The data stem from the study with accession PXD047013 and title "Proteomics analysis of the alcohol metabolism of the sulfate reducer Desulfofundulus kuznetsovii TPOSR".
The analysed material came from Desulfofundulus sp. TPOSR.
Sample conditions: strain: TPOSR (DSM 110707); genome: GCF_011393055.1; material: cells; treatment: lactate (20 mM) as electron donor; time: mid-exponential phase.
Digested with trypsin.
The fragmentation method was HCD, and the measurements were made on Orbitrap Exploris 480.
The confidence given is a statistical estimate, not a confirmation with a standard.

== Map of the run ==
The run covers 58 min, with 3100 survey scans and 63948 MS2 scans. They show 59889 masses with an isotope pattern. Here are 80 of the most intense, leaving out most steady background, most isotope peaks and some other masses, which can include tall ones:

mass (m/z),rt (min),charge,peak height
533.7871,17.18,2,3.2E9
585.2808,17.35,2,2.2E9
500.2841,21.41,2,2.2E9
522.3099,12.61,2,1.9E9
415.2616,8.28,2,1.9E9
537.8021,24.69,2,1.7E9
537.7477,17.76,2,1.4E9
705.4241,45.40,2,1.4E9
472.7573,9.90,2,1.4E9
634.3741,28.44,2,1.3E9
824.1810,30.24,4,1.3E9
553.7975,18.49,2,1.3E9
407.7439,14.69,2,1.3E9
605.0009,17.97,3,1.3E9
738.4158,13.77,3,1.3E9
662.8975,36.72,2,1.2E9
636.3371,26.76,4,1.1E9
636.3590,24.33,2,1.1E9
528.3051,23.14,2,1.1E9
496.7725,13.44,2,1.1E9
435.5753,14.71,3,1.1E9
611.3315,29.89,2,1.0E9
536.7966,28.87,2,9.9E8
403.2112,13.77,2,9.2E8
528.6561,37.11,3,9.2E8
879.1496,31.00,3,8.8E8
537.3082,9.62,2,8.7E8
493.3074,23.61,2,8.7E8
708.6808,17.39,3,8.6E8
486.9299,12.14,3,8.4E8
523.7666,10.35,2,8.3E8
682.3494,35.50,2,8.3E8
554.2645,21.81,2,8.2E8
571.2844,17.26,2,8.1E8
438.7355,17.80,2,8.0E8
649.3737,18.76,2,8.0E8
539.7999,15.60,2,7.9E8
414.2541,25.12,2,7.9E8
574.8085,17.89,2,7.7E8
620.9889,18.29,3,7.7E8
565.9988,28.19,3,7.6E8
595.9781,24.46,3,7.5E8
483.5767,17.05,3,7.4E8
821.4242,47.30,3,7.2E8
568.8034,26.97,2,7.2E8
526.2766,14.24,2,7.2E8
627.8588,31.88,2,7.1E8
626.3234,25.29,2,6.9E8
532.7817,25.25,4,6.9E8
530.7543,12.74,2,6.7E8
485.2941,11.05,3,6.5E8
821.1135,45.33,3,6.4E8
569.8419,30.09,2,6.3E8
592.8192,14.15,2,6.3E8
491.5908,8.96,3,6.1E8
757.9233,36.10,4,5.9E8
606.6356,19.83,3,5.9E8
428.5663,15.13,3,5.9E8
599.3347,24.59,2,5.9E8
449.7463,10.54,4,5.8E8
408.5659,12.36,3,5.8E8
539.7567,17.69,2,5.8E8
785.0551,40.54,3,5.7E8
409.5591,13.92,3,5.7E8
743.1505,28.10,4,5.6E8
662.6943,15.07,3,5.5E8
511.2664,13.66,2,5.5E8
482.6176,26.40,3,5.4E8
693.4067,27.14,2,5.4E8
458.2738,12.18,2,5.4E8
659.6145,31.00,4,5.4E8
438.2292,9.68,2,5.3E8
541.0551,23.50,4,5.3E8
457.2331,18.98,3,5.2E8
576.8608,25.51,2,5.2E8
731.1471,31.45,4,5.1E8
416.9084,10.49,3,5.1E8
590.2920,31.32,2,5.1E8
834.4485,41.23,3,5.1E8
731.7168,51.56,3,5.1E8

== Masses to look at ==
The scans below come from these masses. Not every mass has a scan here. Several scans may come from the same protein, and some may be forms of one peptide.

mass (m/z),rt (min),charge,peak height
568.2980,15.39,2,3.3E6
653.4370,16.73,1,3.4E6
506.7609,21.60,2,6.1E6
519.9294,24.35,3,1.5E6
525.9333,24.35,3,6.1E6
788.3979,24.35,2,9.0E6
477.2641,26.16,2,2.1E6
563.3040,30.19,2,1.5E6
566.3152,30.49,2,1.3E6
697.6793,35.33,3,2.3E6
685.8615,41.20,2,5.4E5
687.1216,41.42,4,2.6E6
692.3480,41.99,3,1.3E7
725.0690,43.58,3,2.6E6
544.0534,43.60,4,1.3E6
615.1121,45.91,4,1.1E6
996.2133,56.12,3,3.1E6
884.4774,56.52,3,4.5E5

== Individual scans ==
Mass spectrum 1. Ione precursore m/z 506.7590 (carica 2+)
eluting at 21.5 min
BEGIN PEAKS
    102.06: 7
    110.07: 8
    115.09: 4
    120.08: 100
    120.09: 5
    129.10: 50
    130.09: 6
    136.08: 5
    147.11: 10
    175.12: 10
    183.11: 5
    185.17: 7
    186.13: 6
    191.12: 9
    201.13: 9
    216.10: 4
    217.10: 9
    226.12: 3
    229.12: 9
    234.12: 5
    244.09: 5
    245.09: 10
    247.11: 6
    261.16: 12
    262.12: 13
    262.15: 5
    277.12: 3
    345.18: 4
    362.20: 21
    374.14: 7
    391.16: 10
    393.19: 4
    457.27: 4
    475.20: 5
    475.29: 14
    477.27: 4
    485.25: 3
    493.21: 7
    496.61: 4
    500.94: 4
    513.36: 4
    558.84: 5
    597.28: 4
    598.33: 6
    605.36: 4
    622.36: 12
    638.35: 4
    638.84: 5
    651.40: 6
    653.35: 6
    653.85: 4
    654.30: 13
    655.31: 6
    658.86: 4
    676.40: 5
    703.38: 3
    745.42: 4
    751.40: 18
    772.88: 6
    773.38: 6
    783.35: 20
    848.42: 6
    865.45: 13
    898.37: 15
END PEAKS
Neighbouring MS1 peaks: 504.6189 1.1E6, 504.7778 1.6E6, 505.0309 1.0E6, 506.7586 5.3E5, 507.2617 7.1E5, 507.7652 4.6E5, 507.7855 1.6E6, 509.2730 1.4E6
Annotation:
mz,ion
102.06,imm. E
120.08,imm. F
129.10,y1-H2O
130.09,y1-NH3
147.11,y1
216.10,int(TN)
234.12,a2
244.09,int(NE)
245.09,b2-NH3
261.16,y2
262.12,b2
277.12,int(EF)
345.18,y3-NH3
362.20,y3
374.14,b3-NH3
391.16,b3
475.29,y4
622.36,y5
751.40,y6
848.42,y7-NH3
865.45,y7
Possible peptides:
1. FNEFITNK: 0.99
From: 6,7-dimethyl-8-ribityllumazine synthase (ribH, A0A1M6KFX8, Desulfofundulus thermosubterraneus)

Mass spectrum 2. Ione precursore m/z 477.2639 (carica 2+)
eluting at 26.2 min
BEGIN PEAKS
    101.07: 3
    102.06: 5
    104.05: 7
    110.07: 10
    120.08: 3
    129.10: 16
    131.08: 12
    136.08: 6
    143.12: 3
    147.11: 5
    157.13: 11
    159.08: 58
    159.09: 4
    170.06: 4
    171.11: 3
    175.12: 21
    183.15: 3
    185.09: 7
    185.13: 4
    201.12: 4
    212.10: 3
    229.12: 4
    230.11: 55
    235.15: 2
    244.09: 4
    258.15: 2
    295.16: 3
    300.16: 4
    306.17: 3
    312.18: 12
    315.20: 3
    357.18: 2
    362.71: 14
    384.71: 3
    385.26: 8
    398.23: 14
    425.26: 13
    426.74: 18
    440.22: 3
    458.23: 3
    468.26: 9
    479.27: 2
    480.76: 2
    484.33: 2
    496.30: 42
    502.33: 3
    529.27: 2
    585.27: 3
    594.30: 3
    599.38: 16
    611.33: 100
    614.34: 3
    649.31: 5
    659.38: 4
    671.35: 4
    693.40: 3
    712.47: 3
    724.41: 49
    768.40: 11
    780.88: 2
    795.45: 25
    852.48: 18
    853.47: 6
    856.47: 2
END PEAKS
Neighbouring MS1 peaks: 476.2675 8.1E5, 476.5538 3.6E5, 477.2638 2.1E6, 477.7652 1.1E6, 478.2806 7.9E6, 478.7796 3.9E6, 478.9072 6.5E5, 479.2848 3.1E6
Annotation:
mz,ion
110.07,imm. H
131.08,a2
157.13,int(AL-CO)
159.08,b2
175.12,y1
185.13,int(AL)
201.12,int(LD-CO)
212.10,b3-H2O
229.12,int(LD)
230.11,b3
295.16,y2-NH3
300.16,int(ALD)
306.17,y5^2+
312.18,y2
357.18,int(GALD)
362.71,y6^2+
398.23,y7^2+
425.26,y3
426.74,y8^2+
440.22,b5-H2O
458.23,b5
468.26,prec-H2O^2+
479.27,y4-NH3
496.30,y4
529.27,b6
594.30,y5-NH3
611.33,y5
724.41,y6
795.45,y7
852.48,y8
Possible peptides:
1. TGALDALHR: 0.99
From: 6,7-dimethyl-8-ribityllumazine synthase (ribH, A0A1M6KFX8, Desulfofundulus thermosubterraneus)

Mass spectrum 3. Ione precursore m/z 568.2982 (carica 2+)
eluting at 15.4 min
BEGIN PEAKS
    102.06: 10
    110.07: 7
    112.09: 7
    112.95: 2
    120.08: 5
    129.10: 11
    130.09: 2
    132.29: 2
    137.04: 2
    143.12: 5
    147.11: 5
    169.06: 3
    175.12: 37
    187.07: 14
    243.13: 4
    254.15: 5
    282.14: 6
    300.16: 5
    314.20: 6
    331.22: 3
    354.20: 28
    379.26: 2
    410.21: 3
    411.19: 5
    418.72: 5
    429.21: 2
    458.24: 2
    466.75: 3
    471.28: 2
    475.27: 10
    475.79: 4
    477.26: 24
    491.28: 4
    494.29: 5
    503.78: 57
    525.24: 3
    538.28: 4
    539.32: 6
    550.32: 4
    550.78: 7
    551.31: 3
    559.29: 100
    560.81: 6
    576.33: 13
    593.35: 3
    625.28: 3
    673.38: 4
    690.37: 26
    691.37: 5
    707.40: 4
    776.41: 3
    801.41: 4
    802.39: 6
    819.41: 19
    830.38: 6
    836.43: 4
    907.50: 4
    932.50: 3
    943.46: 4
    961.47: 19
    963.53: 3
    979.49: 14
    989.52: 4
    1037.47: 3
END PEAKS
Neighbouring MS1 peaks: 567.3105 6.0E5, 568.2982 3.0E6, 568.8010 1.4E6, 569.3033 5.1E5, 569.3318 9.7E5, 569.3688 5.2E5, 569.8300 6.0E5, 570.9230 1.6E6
Annotation:
mz,ion
102.06,a1
112.09,imm. R-NH3
169.06,b2-H2O
175.12,y1
187.07,b2
243.13,int(LE)
282.14,b3-H2O
300.16,b3
314.20,y2-NH3
331.22,y2
354.20,y5^2+
410.21,y6-NH3^2+
411.19,b4-H2O
418.72,y6^2+
429.21,b4
466.75,y7-NH3^2+
475.27,y7^2+
477.26,y3-NH3
494.29,y3
503.78,y8^2+
525.24,b5-H2O
559.29,prec-H2O^2+
576.33,y4-NH3
593.35,y4
625.28,b6-NH3
690.37,y5-NH3
707.40,y5
819.41,y6-NH3
836.43,y6
932.50,y7-NH3
943.46,b8-H2O
961.47,b8
989.52,y8-NH3
Possible peptides:
1. EGLENVYRR: 0.99
From: Aspartate aminotransferase (SAMN02745219_03141, A0A1M6LFM0, Desulfofundulus thermosubterraneus)

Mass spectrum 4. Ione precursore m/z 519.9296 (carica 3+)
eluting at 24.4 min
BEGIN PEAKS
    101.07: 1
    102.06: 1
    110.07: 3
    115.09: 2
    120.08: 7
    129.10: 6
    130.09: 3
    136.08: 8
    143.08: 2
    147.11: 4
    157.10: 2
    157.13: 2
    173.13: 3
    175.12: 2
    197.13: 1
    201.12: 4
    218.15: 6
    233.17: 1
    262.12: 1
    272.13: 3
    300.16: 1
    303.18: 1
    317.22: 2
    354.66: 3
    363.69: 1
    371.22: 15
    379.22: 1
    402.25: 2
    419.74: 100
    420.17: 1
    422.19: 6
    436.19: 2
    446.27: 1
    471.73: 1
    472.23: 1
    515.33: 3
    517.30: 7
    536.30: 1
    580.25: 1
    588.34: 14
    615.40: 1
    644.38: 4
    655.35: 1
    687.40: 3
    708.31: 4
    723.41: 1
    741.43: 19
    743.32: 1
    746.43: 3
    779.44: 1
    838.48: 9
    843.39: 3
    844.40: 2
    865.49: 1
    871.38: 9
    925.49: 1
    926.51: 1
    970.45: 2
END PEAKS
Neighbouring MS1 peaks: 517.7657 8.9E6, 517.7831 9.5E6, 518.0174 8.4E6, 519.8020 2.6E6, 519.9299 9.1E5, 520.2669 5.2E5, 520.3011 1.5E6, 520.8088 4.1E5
Annotation:
mz,ion
101.07,a2
102.06,imm. E
110.07,imm. H
120.08,imm. F
129.10,y1-H2O
130.09,y1-NH3
136.08,imm. Y
147.11,y1
201.12,y2-NH3
218.15,y2
272.13,int(AAE)
300.16,int(AEV)
317.22,y3
354.66,b7^2+
436.19,b8^2+
517.30,y5
588.34,y6
687.40,y7
708.31,b7
843.39,a8
871.38,b8
970.45,b9
Possible peptides:
1. GAT(-18.01)PHFDYVAAEVAK: 0.50
2. GATPHFD(-18.01)YVAAEVAK: 0.35
3. another sequence or form: 0.15
The peaks do not settle the modification site.
From: 6,7-dimethyl-8-ribityllumazine synthase (ribH, A0A1M6KFX8, Desulfofundulus thermosubterraneus)

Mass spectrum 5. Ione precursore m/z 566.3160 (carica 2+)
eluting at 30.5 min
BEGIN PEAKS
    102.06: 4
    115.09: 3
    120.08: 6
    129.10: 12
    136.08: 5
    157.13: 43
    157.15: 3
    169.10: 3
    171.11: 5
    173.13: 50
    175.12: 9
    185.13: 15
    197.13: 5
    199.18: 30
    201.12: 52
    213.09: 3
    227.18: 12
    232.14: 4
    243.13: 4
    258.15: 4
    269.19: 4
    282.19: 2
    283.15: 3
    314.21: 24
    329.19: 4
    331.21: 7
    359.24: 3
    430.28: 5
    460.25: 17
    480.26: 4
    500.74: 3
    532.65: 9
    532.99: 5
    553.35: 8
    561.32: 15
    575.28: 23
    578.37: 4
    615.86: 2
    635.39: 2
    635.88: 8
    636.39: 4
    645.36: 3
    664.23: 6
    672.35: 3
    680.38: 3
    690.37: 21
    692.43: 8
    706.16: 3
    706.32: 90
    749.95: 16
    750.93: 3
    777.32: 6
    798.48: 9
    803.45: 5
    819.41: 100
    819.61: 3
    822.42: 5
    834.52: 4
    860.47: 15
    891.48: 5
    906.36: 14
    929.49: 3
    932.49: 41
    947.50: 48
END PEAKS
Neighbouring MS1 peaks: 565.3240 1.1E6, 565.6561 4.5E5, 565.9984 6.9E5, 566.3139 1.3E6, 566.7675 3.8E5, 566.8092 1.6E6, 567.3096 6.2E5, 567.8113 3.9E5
Annotation:
mz,ion
102.06,imm. E
157.13,a2
175.12,y1
185.13,b2
258.15,int(ISG)
329.19,b4
359.24,y3
430.28,y4
561.32,y5
672.35,y6-H2O
690.37,y6
803.45,y7
860.47,y8
929.49,y9-H2O
947.50,y9
Possible peptides:
1. AISGLEMALAR: 0.99
From: Aspartate aminotransferase (SAMN02745219_03141, A0A1M6LFM0, Desulfofundulus thermosubterraneus)

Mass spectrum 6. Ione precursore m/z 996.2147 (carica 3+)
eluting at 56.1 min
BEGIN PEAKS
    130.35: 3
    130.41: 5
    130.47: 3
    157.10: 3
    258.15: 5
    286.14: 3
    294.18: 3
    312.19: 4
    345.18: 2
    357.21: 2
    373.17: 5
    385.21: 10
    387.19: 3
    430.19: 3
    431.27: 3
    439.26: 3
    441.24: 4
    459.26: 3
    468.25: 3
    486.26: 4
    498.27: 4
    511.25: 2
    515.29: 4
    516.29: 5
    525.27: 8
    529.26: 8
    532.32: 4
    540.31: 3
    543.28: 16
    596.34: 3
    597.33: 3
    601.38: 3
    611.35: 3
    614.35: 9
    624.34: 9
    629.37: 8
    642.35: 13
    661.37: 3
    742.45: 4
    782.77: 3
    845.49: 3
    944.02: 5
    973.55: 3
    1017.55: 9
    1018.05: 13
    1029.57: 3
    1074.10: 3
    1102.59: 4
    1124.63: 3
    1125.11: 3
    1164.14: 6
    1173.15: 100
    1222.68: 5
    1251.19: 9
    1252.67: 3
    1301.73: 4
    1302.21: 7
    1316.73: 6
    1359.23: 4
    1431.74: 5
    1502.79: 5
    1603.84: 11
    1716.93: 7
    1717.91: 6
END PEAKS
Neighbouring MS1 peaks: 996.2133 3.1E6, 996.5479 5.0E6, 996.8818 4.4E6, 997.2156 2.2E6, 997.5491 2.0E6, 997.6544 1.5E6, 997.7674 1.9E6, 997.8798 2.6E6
Annotation:
mz,ion
157.10,b2
258.15,int(TGV)
286.14,int(GLD)
294.18,int(PTI-H2O)
312.19,int(PTI)
357.21,a4
373.17,int(DTGV)
385.21,b4
387.19,int(GLDT)
431.27,int(IFGI)
459.26,int(PTIF)
468.25,b5-H2O
486.26,b5
515.29,a6
516.29,int(PTIFG)
525.27,b6-H2O
532.32,y5
543.28,b6
614.35,a7
624.34,b7-H2O
629.37,int(PTIFGI)
642.35,b7
661.37,y6
845.49,y8
944.02,y18^2+
973.55,y9
1017.55,y19^2+
1018.05,y19^2+ iso1
1074.10,y20^2+
1102.59,y10
1124.63,y21^2+
1164.14,y22-H2O^2+
1173.15,y22^2+
1222.68,y23^2+
1251.19,y24^2+
1316.73,y12
1359.23,y26^2+
1431.74,y13
1502.79,y14
1603.84,y15
1716.93,y16
Possible peptides:
1. VGLDTGVPTIFGIITADTLEQAIERAGTK: 0.99
From: 6,7-dimethyl-8-ribityllumazine synthase (ribH, A0A1M6KFX8, Desulfofundulus thermosubterraneus)

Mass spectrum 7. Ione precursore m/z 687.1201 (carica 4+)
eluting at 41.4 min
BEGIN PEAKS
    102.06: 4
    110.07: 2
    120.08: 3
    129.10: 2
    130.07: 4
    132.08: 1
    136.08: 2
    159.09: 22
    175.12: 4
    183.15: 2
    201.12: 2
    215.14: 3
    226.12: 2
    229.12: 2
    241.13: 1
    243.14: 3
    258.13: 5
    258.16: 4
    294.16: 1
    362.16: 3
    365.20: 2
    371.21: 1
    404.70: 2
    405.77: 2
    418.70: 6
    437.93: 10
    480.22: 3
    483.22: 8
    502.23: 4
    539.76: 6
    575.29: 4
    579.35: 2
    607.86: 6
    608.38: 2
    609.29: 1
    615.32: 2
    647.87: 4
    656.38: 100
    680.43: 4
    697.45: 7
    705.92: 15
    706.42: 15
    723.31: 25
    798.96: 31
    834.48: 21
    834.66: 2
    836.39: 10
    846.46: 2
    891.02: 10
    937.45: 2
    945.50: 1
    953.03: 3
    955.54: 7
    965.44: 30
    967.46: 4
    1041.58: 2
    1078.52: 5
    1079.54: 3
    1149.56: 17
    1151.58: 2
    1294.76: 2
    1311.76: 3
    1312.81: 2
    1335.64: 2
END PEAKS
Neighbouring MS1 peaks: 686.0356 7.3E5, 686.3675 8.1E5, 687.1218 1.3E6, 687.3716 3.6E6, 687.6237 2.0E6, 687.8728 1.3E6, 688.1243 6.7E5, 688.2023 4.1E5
Annotation:
mz,ion
102.06,imm. E
110.07,imm. H
120.08,imm. F
159.09,imm. W
175.12,y1
201.12,int(DI-CO)
215.14,int(IE-CO)
226.12,int(PGA)
229.12,int(DI)
243.14,int(IE)
258.13,int(AW)
294.16,b3
362.16,b7^2+
365.20,b4
371.21,int(IAW)
405.77,y7^2+
418.70,b8^2+
437.93,y12^3+
480.22,b5
483.22,b9^2+
502.23,int(PGAFE)
539.76,b10^2+
575.29,b11^2+
579.35,y10^2+
607.86,y11^2+
615.32,int(PGAFEI)
647.87,y12-NH3^2+
656.38,y12^2+
680.43,y6-NH3
697.45,y6
705.92,y13^2+
706.42,y13^2+ iso1
723.31,b7
798.96,y14^2+
834.48,y15^2+
836.39,b8
891.02,y16^2+
937.45,a9
955.54,y17^2+
965.44,b9
1078.52,b10
1149.56,b11
1311.76,y12
1335.64,b12
Possible peptides:
1. HGVADQDIEIAWVPGAFEIPVVARR: 0.99
From: 6,7-dimethyl-8-ribityllumazine synthase (ribH, A0A1M6KFX8, Desulfofundulus thermosubterraneus)

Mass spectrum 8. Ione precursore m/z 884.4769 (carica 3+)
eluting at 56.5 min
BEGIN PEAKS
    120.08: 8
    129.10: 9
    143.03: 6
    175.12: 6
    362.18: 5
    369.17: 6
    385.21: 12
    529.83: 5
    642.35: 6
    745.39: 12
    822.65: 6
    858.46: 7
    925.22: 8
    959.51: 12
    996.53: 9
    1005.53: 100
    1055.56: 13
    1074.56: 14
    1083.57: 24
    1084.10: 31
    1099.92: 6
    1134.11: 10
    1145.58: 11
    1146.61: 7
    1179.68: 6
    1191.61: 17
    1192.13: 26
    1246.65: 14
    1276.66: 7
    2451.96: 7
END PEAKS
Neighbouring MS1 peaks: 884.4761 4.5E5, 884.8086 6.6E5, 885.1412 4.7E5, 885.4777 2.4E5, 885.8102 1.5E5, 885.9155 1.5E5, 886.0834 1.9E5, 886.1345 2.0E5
Annotation: none made
Possible peptides: none found

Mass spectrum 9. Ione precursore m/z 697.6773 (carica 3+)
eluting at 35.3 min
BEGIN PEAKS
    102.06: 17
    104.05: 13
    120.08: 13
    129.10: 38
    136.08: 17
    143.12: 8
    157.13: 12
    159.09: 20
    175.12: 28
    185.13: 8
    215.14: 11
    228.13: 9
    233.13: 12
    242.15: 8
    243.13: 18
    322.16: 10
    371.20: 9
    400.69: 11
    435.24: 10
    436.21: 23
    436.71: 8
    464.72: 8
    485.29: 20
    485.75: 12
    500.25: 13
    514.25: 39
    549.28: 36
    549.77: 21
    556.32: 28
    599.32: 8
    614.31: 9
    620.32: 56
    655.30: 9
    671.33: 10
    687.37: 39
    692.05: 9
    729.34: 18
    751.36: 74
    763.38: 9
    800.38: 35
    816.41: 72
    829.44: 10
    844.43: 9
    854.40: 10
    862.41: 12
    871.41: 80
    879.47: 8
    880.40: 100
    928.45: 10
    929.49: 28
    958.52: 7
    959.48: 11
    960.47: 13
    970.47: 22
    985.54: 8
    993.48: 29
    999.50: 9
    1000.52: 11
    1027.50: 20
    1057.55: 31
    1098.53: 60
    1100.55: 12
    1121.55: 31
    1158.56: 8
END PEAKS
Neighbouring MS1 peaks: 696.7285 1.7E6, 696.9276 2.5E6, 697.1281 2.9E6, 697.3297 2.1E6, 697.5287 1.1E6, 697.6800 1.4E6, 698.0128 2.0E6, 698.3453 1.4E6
Annotation:
mz,ion
102.06,imm. E
104.05,imm. M
157.13,int(AI-CO)
159.09,imm. W
175.12,y1
185.13,int(AI)
215.14,int(IE-CO)
228.13,int(NL)
242.15,int(AAV)
243.13,int(IE)
322.16,y2
371.20,b4
400.69,b8^2+
435.24,y3
436.21,b9^2+
485.29,y4-CH4SO
485.75,b10^2+
514.25,b11^2+
549.28,y4
549.77,b12^2+
556.32,y5-CH4SO
614.31,b6
620.32,y5
687.37,y6-CH4SO
729.34,b7
751.36,y6
800.38,b8
816.41,y7-CH4SO
862.41,y7-H2O
871.41,b9
880.40,y7
929.49,y8-CH4SO
970.47,b10
993.48,y8
999.50,a11
1027.50,b11
1057.55,y10-CH4SO
1098.53,b12
1121.55,y10
Possible peptides:
1. AGNKGWDAAVGAIEMANLM(+15.99)R: 0.99
From: 6,7-dimethyl-8-ribityllumazine synthase (ribH, A0A1M6KFX8, Desulfofundulus thermosubterraneus)

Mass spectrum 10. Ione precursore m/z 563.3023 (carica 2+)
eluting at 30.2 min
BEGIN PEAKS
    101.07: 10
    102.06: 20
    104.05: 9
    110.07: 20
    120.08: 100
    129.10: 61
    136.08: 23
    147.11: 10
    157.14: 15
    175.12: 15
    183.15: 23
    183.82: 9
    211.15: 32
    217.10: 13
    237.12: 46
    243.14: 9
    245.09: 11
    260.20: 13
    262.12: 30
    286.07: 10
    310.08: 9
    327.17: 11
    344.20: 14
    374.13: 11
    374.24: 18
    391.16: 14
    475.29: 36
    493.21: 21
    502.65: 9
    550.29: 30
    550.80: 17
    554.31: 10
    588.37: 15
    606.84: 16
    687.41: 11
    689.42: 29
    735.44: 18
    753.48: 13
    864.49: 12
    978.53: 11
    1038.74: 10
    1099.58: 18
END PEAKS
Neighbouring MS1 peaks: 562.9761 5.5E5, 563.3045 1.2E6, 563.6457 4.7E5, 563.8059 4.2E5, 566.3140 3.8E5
Against scan 1, the neutral mass is about 113.09 Da heavier. The peaks in common include that scan's b2 and b3. Shifted by that mass: scan 1's y1 to 260.20 (y2 here), y2 to 374.24 (y3 here), y3 to 475.29 (y4 here), y4 to 588.37 (y5 here), y5 to 735.44 (y6 here).
Annotation:
mz,ion
102.06,imm. E
120.08,imm. F
245.09,b2-NH3
260.20,y2
262.12,b2
344.20,int(TNK)
374.13,b3-NH3
374.24,y3
391.16,b3
475.29,y4
588.37,y5
735.44,y6
864.49,y7
978.53,y8
Possible peptides:
1. FNEFITNKL: 0.99
From: 6,7-dimethyl-8-ribityllumazine synthase (ribH, A0A1M6KFX8, Desulfofundulus thermosubterraneus)

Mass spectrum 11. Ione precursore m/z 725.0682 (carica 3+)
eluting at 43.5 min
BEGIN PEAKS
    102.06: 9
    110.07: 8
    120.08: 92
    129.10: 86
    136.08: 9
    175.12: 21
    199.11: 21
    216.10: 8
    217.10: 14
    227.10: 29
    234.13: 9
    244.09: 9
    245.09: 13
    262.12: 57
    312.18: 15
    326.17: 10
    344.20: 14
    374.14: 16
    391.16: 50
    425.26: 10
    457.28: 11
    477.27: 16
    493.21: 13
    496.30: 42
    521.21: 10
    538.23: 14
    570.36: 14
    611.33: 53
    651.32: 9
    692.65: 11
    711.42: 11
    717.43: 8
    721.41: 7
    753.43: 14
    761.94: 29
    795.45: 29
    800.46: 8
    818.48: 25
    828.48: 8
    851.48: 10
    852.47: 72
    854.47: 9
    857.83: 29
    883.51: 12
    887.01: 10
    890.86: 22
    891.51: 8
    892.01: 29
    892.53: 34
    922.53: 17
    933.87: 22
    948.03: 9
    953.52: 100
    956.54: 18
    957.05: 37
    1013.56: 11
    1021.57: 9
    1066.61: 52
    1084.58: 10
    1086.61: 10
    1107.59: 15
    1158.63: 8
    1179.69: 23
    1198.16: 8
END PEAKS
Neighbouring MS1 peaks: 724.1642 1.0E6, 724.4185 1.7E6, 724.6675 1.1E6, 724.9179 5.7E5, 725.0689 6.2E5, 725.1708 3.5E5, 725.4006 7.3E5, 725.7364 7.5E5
Compared with scan 2, this peptide measures about 1219.67 Da heavier. Recurring here: scan 2's y1, y2, y3, y4, y5, y7 and y8.
Annotation:
mz,ion
102.06,imm. E
110.07,imm. H
120.08,imm. F
175.12,y1
216.10,int(TN)
234.13,a2
244.09,int(NE)
245.09,b2-NH3
262.12,b2
312.18,y2
344.20,int(TNK)
374.14,b3-NH3
391.16,b3
425.26,y3
457.28,int(ITNK)
477.27,y9^2+
496.30,y4
521.21,b4-NH3
538.23,b4
611.33,y5
651.32,b5
711.42,y13^2+
753.43,y14-NH3^2+
761.94,y14^2+
795.45,y7
818.48,y15^2+
852.47,y8
883.51,y16-NH3^2+
948.03,y17-NH3^2+
953.52,y9
956.54,y17^2+
957.05,y17^2+ iso1
1013.56,y18^2+
1066.61,y10
1107.59,b9
1179.69,y11
Possible peptides:
1. FNEFITNKLLTGALDALHR: 0.99
From: 6,7-dimethyl-8-ribityllumazine synthase (ribH, A0A1M6KFX8, Desulfofundulus thermosubterraneus)

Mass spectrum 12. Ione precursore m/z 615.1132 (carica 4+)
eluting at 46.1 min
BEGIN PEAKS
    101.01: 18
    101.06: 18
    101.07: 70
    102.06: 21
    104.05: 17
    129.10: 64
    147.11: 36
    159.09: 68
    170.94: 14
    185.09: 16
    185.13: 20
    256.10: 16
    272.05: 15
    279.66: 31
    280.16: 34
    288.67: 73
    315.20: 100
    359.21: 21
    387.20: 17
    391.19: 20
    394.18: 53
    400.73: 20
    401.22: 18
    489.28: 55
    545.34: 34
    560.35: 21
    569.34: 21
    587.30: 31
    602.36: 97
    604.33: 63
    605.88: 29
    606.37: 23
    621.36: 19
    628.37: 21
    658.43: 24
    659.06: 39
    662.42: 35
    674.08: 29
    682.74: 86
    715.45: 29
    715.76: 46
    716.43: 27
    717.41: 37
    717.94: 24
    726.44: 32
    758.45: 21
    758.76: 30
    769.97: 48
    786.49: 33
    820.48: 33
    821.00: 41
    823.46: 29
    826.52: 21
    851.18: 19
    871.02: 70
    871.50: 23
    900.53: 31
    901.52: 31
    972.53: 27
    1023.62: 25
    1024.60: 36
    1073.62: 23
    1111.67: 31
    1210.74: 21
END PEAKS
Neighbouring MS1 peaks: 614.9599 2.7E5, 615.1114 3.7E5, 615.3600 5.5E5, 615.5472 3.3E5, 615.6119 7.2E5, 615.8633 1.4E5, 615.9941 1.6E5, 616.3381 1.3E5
Annotation:
mz,ion
101.06,y2-NH3^2+
101.07,a1
102.06,imm. E
129.10,y1-H2O
147.11,y1
315.20,y3
359.21,b6^2+
394.18,b3
400.73,b7-H2O^2+
401.22,b7-NH3^2+
587.30,b5-NH3
604.33,b5
605.88,y11^2+
628.37,y6
662.42,y12^2+
717.41,b6
717.94,y13-NH3^2+
726.44,y13^2+
769.97,y14^2+
820.48,y15^2+
871.02,y16^2+
1023.62,y19-H2O^2+
1111.67,y10
1210.74,y11
Possible peptides:
1. QHQPIITTSQLVEIIKEAIPAK: 0.99
From: Ribosomal RNA small subunit methyltransferase H (rsmH, A0A1M6CBU5, Desulfofundulus thermosubterraneus)

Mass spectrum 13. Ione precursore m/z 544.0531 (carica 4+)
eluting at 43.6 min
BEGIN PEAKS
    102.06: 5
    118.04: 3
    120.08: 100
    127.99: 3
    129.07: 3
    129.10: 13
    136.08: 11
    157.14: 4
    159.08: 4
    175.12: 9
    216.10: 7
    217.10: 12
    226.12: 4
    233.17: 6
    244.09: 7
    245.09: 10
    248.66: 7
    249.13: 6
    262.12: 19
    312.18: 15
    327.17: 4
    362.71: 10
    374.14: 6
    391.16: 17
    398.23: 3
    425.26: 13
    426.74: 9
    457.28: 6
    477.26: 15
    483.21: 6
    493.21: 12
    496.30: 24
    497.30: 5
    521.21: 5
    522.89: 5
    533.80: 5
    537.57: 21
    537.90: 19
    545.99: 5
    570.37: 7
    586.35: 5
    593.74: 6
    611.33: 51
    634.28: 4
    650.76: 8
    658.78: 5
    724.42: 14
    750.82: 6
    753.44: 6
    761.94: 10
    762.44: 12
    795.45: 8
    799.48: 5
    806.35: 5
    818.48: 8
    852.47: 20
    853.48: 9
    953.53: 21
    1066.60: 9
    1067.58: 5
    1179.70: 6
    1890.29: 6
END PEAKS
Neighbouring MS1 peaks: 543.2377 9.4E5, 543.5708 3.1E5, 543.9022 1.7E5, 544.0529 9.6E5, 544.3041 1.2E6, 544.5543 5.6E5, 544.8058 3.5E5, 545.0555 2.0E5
The same neutral mass as scan 11, at another charge and at about the same time. The peaks in common include scan 11's y7, y8, y9, y9^2+, y10, y11, y14^2+ and y15^2+.
Annotation:
mz,ion
102.06,imm. E
120.08,imm. F
129.07,int(GA)
159.08,int(TG)
175.12,y1
216.10,int(TN)
244.09,int(NE)
245.09,b2-NH3
248.66,y4^2+
262.12,b2
312.18,y2
362.71,y6^2+
374.14,b3-NH3
391.16,b3
398.23,y7^2+
425.26,y3
426.74,y8^2+
457.28,int(ITNK)
477.26,y9^2+
496.30,y4
521.21,b4-NH3
533.80,y10^2+
545.99,y15^3+
611.33,y5
634.28,b5-NH3
724.42,y6
753.44,y14-NH3^2+
761.94,y14^2+
762.44,y14^2+ iso1
795.45,y7
818.48,y15^2+
852.47,y8
953.53,y9
1066.60,y10
1179.70,y11
Possible peptides:
1. FNEFITNKLLTGALDALHR: 0.99
From: 6,7-dimethyl-8-ribityllumazine synthase (ribH, A0A1M6KFX8, Desulfofundulus thermosubterraneus)

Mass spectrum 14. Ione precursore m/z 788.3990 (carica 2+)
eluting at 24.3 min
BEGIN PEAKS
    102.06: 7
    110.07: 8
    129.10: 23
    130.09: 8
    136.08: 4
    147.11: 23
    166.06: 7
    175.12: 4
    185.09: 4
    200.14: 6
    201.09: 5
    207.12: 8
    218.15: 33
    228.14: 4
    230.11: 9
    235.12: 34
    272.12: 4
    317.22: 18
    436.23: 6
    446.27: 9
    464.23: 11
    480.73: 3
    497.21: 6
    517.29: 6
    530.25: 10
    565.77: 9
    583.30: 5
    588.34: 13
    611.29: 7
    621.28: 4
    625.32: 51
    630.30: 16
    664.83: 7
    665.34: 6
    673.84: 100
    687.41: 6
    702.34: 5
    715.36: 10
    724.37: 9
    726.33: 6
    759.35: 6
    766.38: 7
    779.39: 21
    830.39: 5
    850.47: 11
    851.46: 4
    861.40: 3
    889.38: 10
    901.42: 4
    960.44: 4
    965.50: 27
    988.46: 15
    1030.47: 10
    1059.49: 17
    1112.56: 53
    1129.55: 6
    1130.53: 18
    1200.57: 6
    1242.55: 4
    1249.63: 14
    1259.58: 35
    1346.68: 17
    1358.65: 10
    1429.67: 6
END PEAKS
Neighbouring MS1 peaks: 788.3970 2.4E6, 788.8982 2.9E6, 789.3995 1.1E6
Annotation:
mz,ion
102.06,imm. E
110.07,imm. H
129.10,y1-H2O
130.09,y1-NH3
136.08,imm. Y
147.11,y1
200.14,y2-H2O
201.09,int(AE)
207.12,int(PH-CO)
218.15,y2
230.11,b3
235.12,int(PH)
272.12,int(AAE)
317.22,y3
436.23,a5
446.27,y4
464.23,b5
497.21,int(PHFD)
517.29,y5
530.25,b10^2+
565.77,b11^2+
588.34,y6
611.29,b6
621.28,b12-H2O^2+
625.32,y11^2+
664.83,y12-H2O^2+
673.84,y12^2+
687.41,y7
715.36,y13-H2O^2+
724.37,y13^2+
726.33,b7
759.35,int(PHFDYV)
779.39,prec-H2O^2+
850.47,y8
861.40,a8
889.38,b8
965.50,y9
988.46,b9
1059.49,b10
1112.56,y10
1130.53,b11
1249.63,y11
1259.58,b12
1346.68,y12
1358.65,b13
1429.67,b14
Possible peptides:
1. GATPHFDYVAAEVAK: 0.99
From: 6,7-dimethyl-8-ribityllumazine synthase (ribH, A0A1M6KFX8, Desulfofundulus thermosubterraneus)

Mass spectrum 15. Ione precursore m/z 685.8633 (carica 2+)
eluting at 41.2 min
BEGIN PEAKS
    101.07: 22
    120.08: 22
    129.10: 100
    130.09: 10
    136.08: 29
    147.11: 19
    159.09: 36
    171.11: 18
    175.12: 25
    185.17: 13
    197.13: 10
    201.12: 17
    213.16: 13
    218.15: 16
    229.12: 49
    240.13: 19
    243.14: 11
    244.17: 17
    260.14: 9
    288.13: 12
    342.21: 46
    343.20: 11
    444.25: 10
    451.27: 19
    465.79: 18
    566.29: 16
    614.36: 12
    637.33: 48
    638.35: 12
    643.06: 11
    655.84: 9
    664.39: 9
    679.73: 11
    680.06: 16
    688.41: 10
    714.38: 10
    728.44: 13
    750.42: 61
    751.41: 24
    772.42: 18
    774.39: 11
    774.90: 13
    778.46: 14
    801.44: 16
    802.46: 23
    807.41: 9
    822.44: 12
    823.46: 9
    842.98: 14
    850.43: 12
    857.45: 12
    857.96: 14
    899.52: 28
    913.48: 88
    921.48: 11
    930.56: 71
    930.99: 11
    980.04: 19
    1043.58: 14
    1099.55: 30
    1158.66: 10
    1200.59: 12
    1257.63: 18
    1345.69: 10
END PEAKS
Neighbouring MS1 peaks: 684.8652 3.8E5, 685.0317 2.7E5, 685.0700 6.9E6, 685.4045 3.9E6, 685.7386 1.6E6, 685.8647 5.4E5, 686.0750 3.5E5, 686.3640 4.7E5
Annotation:
mz,ion
136.08,imm. Y
159.09,imm. W
171.11,b2
175.12,y1
244.17,a3
451.27,y3
566.29,y4
637.33,y5
750.42,y6
913.48,y7
1099.55,y8
1257.63,y10
Possible peptides:
1. LGTWYLADLYR: 0.50
2. IGTWYLADLYR: 0.50
Leucine and isoleucine cannot be told apart here.
From: Transglycosylase SLT domain-containing protein (GFC01_11050, A0A6N7ITD8, Desulfofundulus thermobenzoicus)

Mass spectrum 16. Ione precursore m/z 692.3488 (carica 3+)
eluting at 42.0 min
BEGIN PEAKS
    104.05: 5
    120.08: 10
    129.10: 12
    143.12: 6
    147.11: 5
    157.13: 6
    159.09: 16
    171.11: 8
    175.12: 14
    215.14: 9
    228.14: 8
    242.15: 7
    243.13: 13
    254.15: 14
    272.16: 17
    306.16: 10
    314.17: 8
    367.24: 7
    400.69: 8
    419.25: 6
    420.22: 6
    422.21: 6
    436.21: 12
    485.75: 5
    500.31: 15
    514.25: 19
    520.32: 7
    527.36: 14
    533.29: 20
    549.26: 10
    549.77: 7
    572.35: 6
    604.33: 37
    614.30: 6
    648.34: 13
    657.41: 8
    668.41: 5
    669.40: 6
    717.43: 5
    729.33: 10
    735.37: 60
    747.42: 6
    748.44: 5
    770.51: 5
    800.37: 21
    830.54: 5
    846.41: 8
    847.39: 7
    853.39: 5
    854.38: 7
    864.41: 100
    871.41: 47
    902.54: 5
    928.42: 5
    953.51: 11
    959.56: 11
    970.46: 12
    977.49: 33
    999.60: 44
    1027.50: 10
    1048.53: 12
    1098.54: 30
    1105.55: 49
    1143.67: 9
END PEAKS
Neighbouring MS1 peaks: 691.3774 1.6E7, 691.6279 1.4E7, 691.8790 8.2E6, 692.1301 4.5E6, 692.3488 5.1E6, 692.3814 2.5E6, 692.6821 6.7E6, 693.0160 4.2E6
Compared with scan 9, this peptide measures about 15.99 Da lighter. Shared peaks include that scan's b9, b9^2+, b10^2+, b11, b11^2+, b12, b12^2+ and y1. Moved by the same mass: that scan's y3 to 419.25, y4 to 533.29, y5 to 604.33, y6 to 735.37, y7 to 864.41.
Annotation:
mz,ion
104.05,imm. M
143.12,int(AV-CO)
159.09,imm. W
171.11,int(AV)
175.12,y1
215.14,int(IE-CO)
228.14,int(NL)
242.15,int(AAV)
243.13,int(IE)
306.16,y2
314.17,int(AIE)
400.69,b8^2+
419.25,y3
436.21,b9^2+
485.75,b10^2+
514.25,b11^2+
533.29,y4
549.77,b12^2+
604.33,y5
614.30,b6
729.33,b7
735.37,y6
800.37,b8
846.41,y7-H2O
853.39,b9-H2O
854.38,b9-NH3
864.41,y7
871.41,b9
977.49,y8
1027.50,b11
1048.53,y9
1098.54,b12
1105.55,y10
Possible peptides:
1. AGNKGWDAAVGAIEMANLMR: 0.99
From: 6,7-dimethyl-8-ribityllumazine synthase (ribH, A0A1M6KFX8, Desulfofundulus thermosubterraneus)

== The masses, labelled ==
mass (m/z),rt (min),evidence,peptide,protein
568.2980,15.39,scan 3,EGLENVYRR,Aspartate aminotransferase (A0A1M6LFM0)
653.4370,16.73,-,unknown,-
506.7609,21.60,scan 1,FNEFITNK,ribH
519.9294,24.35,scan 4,GAT(-18.01)PHFDYVAAEVAK (site uncertain),ribH
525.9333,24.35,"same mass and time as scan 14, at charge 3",GATPHFDYVAAEVAK,ribH
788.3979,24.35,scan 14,GATPHFDYVAAEVAK,ribH
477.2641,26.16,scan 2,TGALDALHR,ribH
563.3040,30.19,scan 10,FNEFITNKL,ribH
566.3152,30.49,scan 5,AISGLEMALAR,Aspartate aminotransferase (A0A1M6LFM0)
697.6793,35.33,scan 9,AGNKGWDAAVGAIEMANLM(+15.99)R,ribH
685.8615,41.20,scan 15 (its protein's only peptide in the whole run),LGTWYLADLYR (I or L uncertain),Transglycosylase SLT domain-containing protein (A0A6N7ITD8) (rests on one peptide)
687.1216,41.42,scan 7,HGVADQDIEIAWVPGAFEIPVVARR,ribH
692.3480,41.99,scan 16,AGNKGWDAAVGAIEMANLMR,ribH
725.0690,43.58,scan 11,FNEFITNKLLTGALDALHR,ribH
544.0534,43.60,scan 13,FNEFITNKLLTGALDALHR,ribH
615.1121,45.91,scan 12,QHQPIITTSQLVEIIKEAIPAK,rsmH
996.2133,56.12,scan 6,VGLDTGVPTIFGIITADTLEQAIERAGTK,ribH
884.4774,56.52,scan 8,unknown,-

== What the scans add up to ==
- Scans 1, 2, 4, 6, 7, 9, 10, 11, 13, 14 and 16: 8 peptides of 6,7-dimethyl-8-ribityllumazine synthase (ribH, A0A1M6KFX8, Desulfofundulus thermosubterraneus). These scans cover residues 23-66, 85-99 and 104-152 of its 155 residues.
- Scans 3 and 5: 2 peptides of Aspartate aminotransferase (SAMN02745219_03141, A0A1M6LFM0, Desulfofundulus thermosubterraneus). These scans cover residues 258-266 and 350-360 of its 383 residues.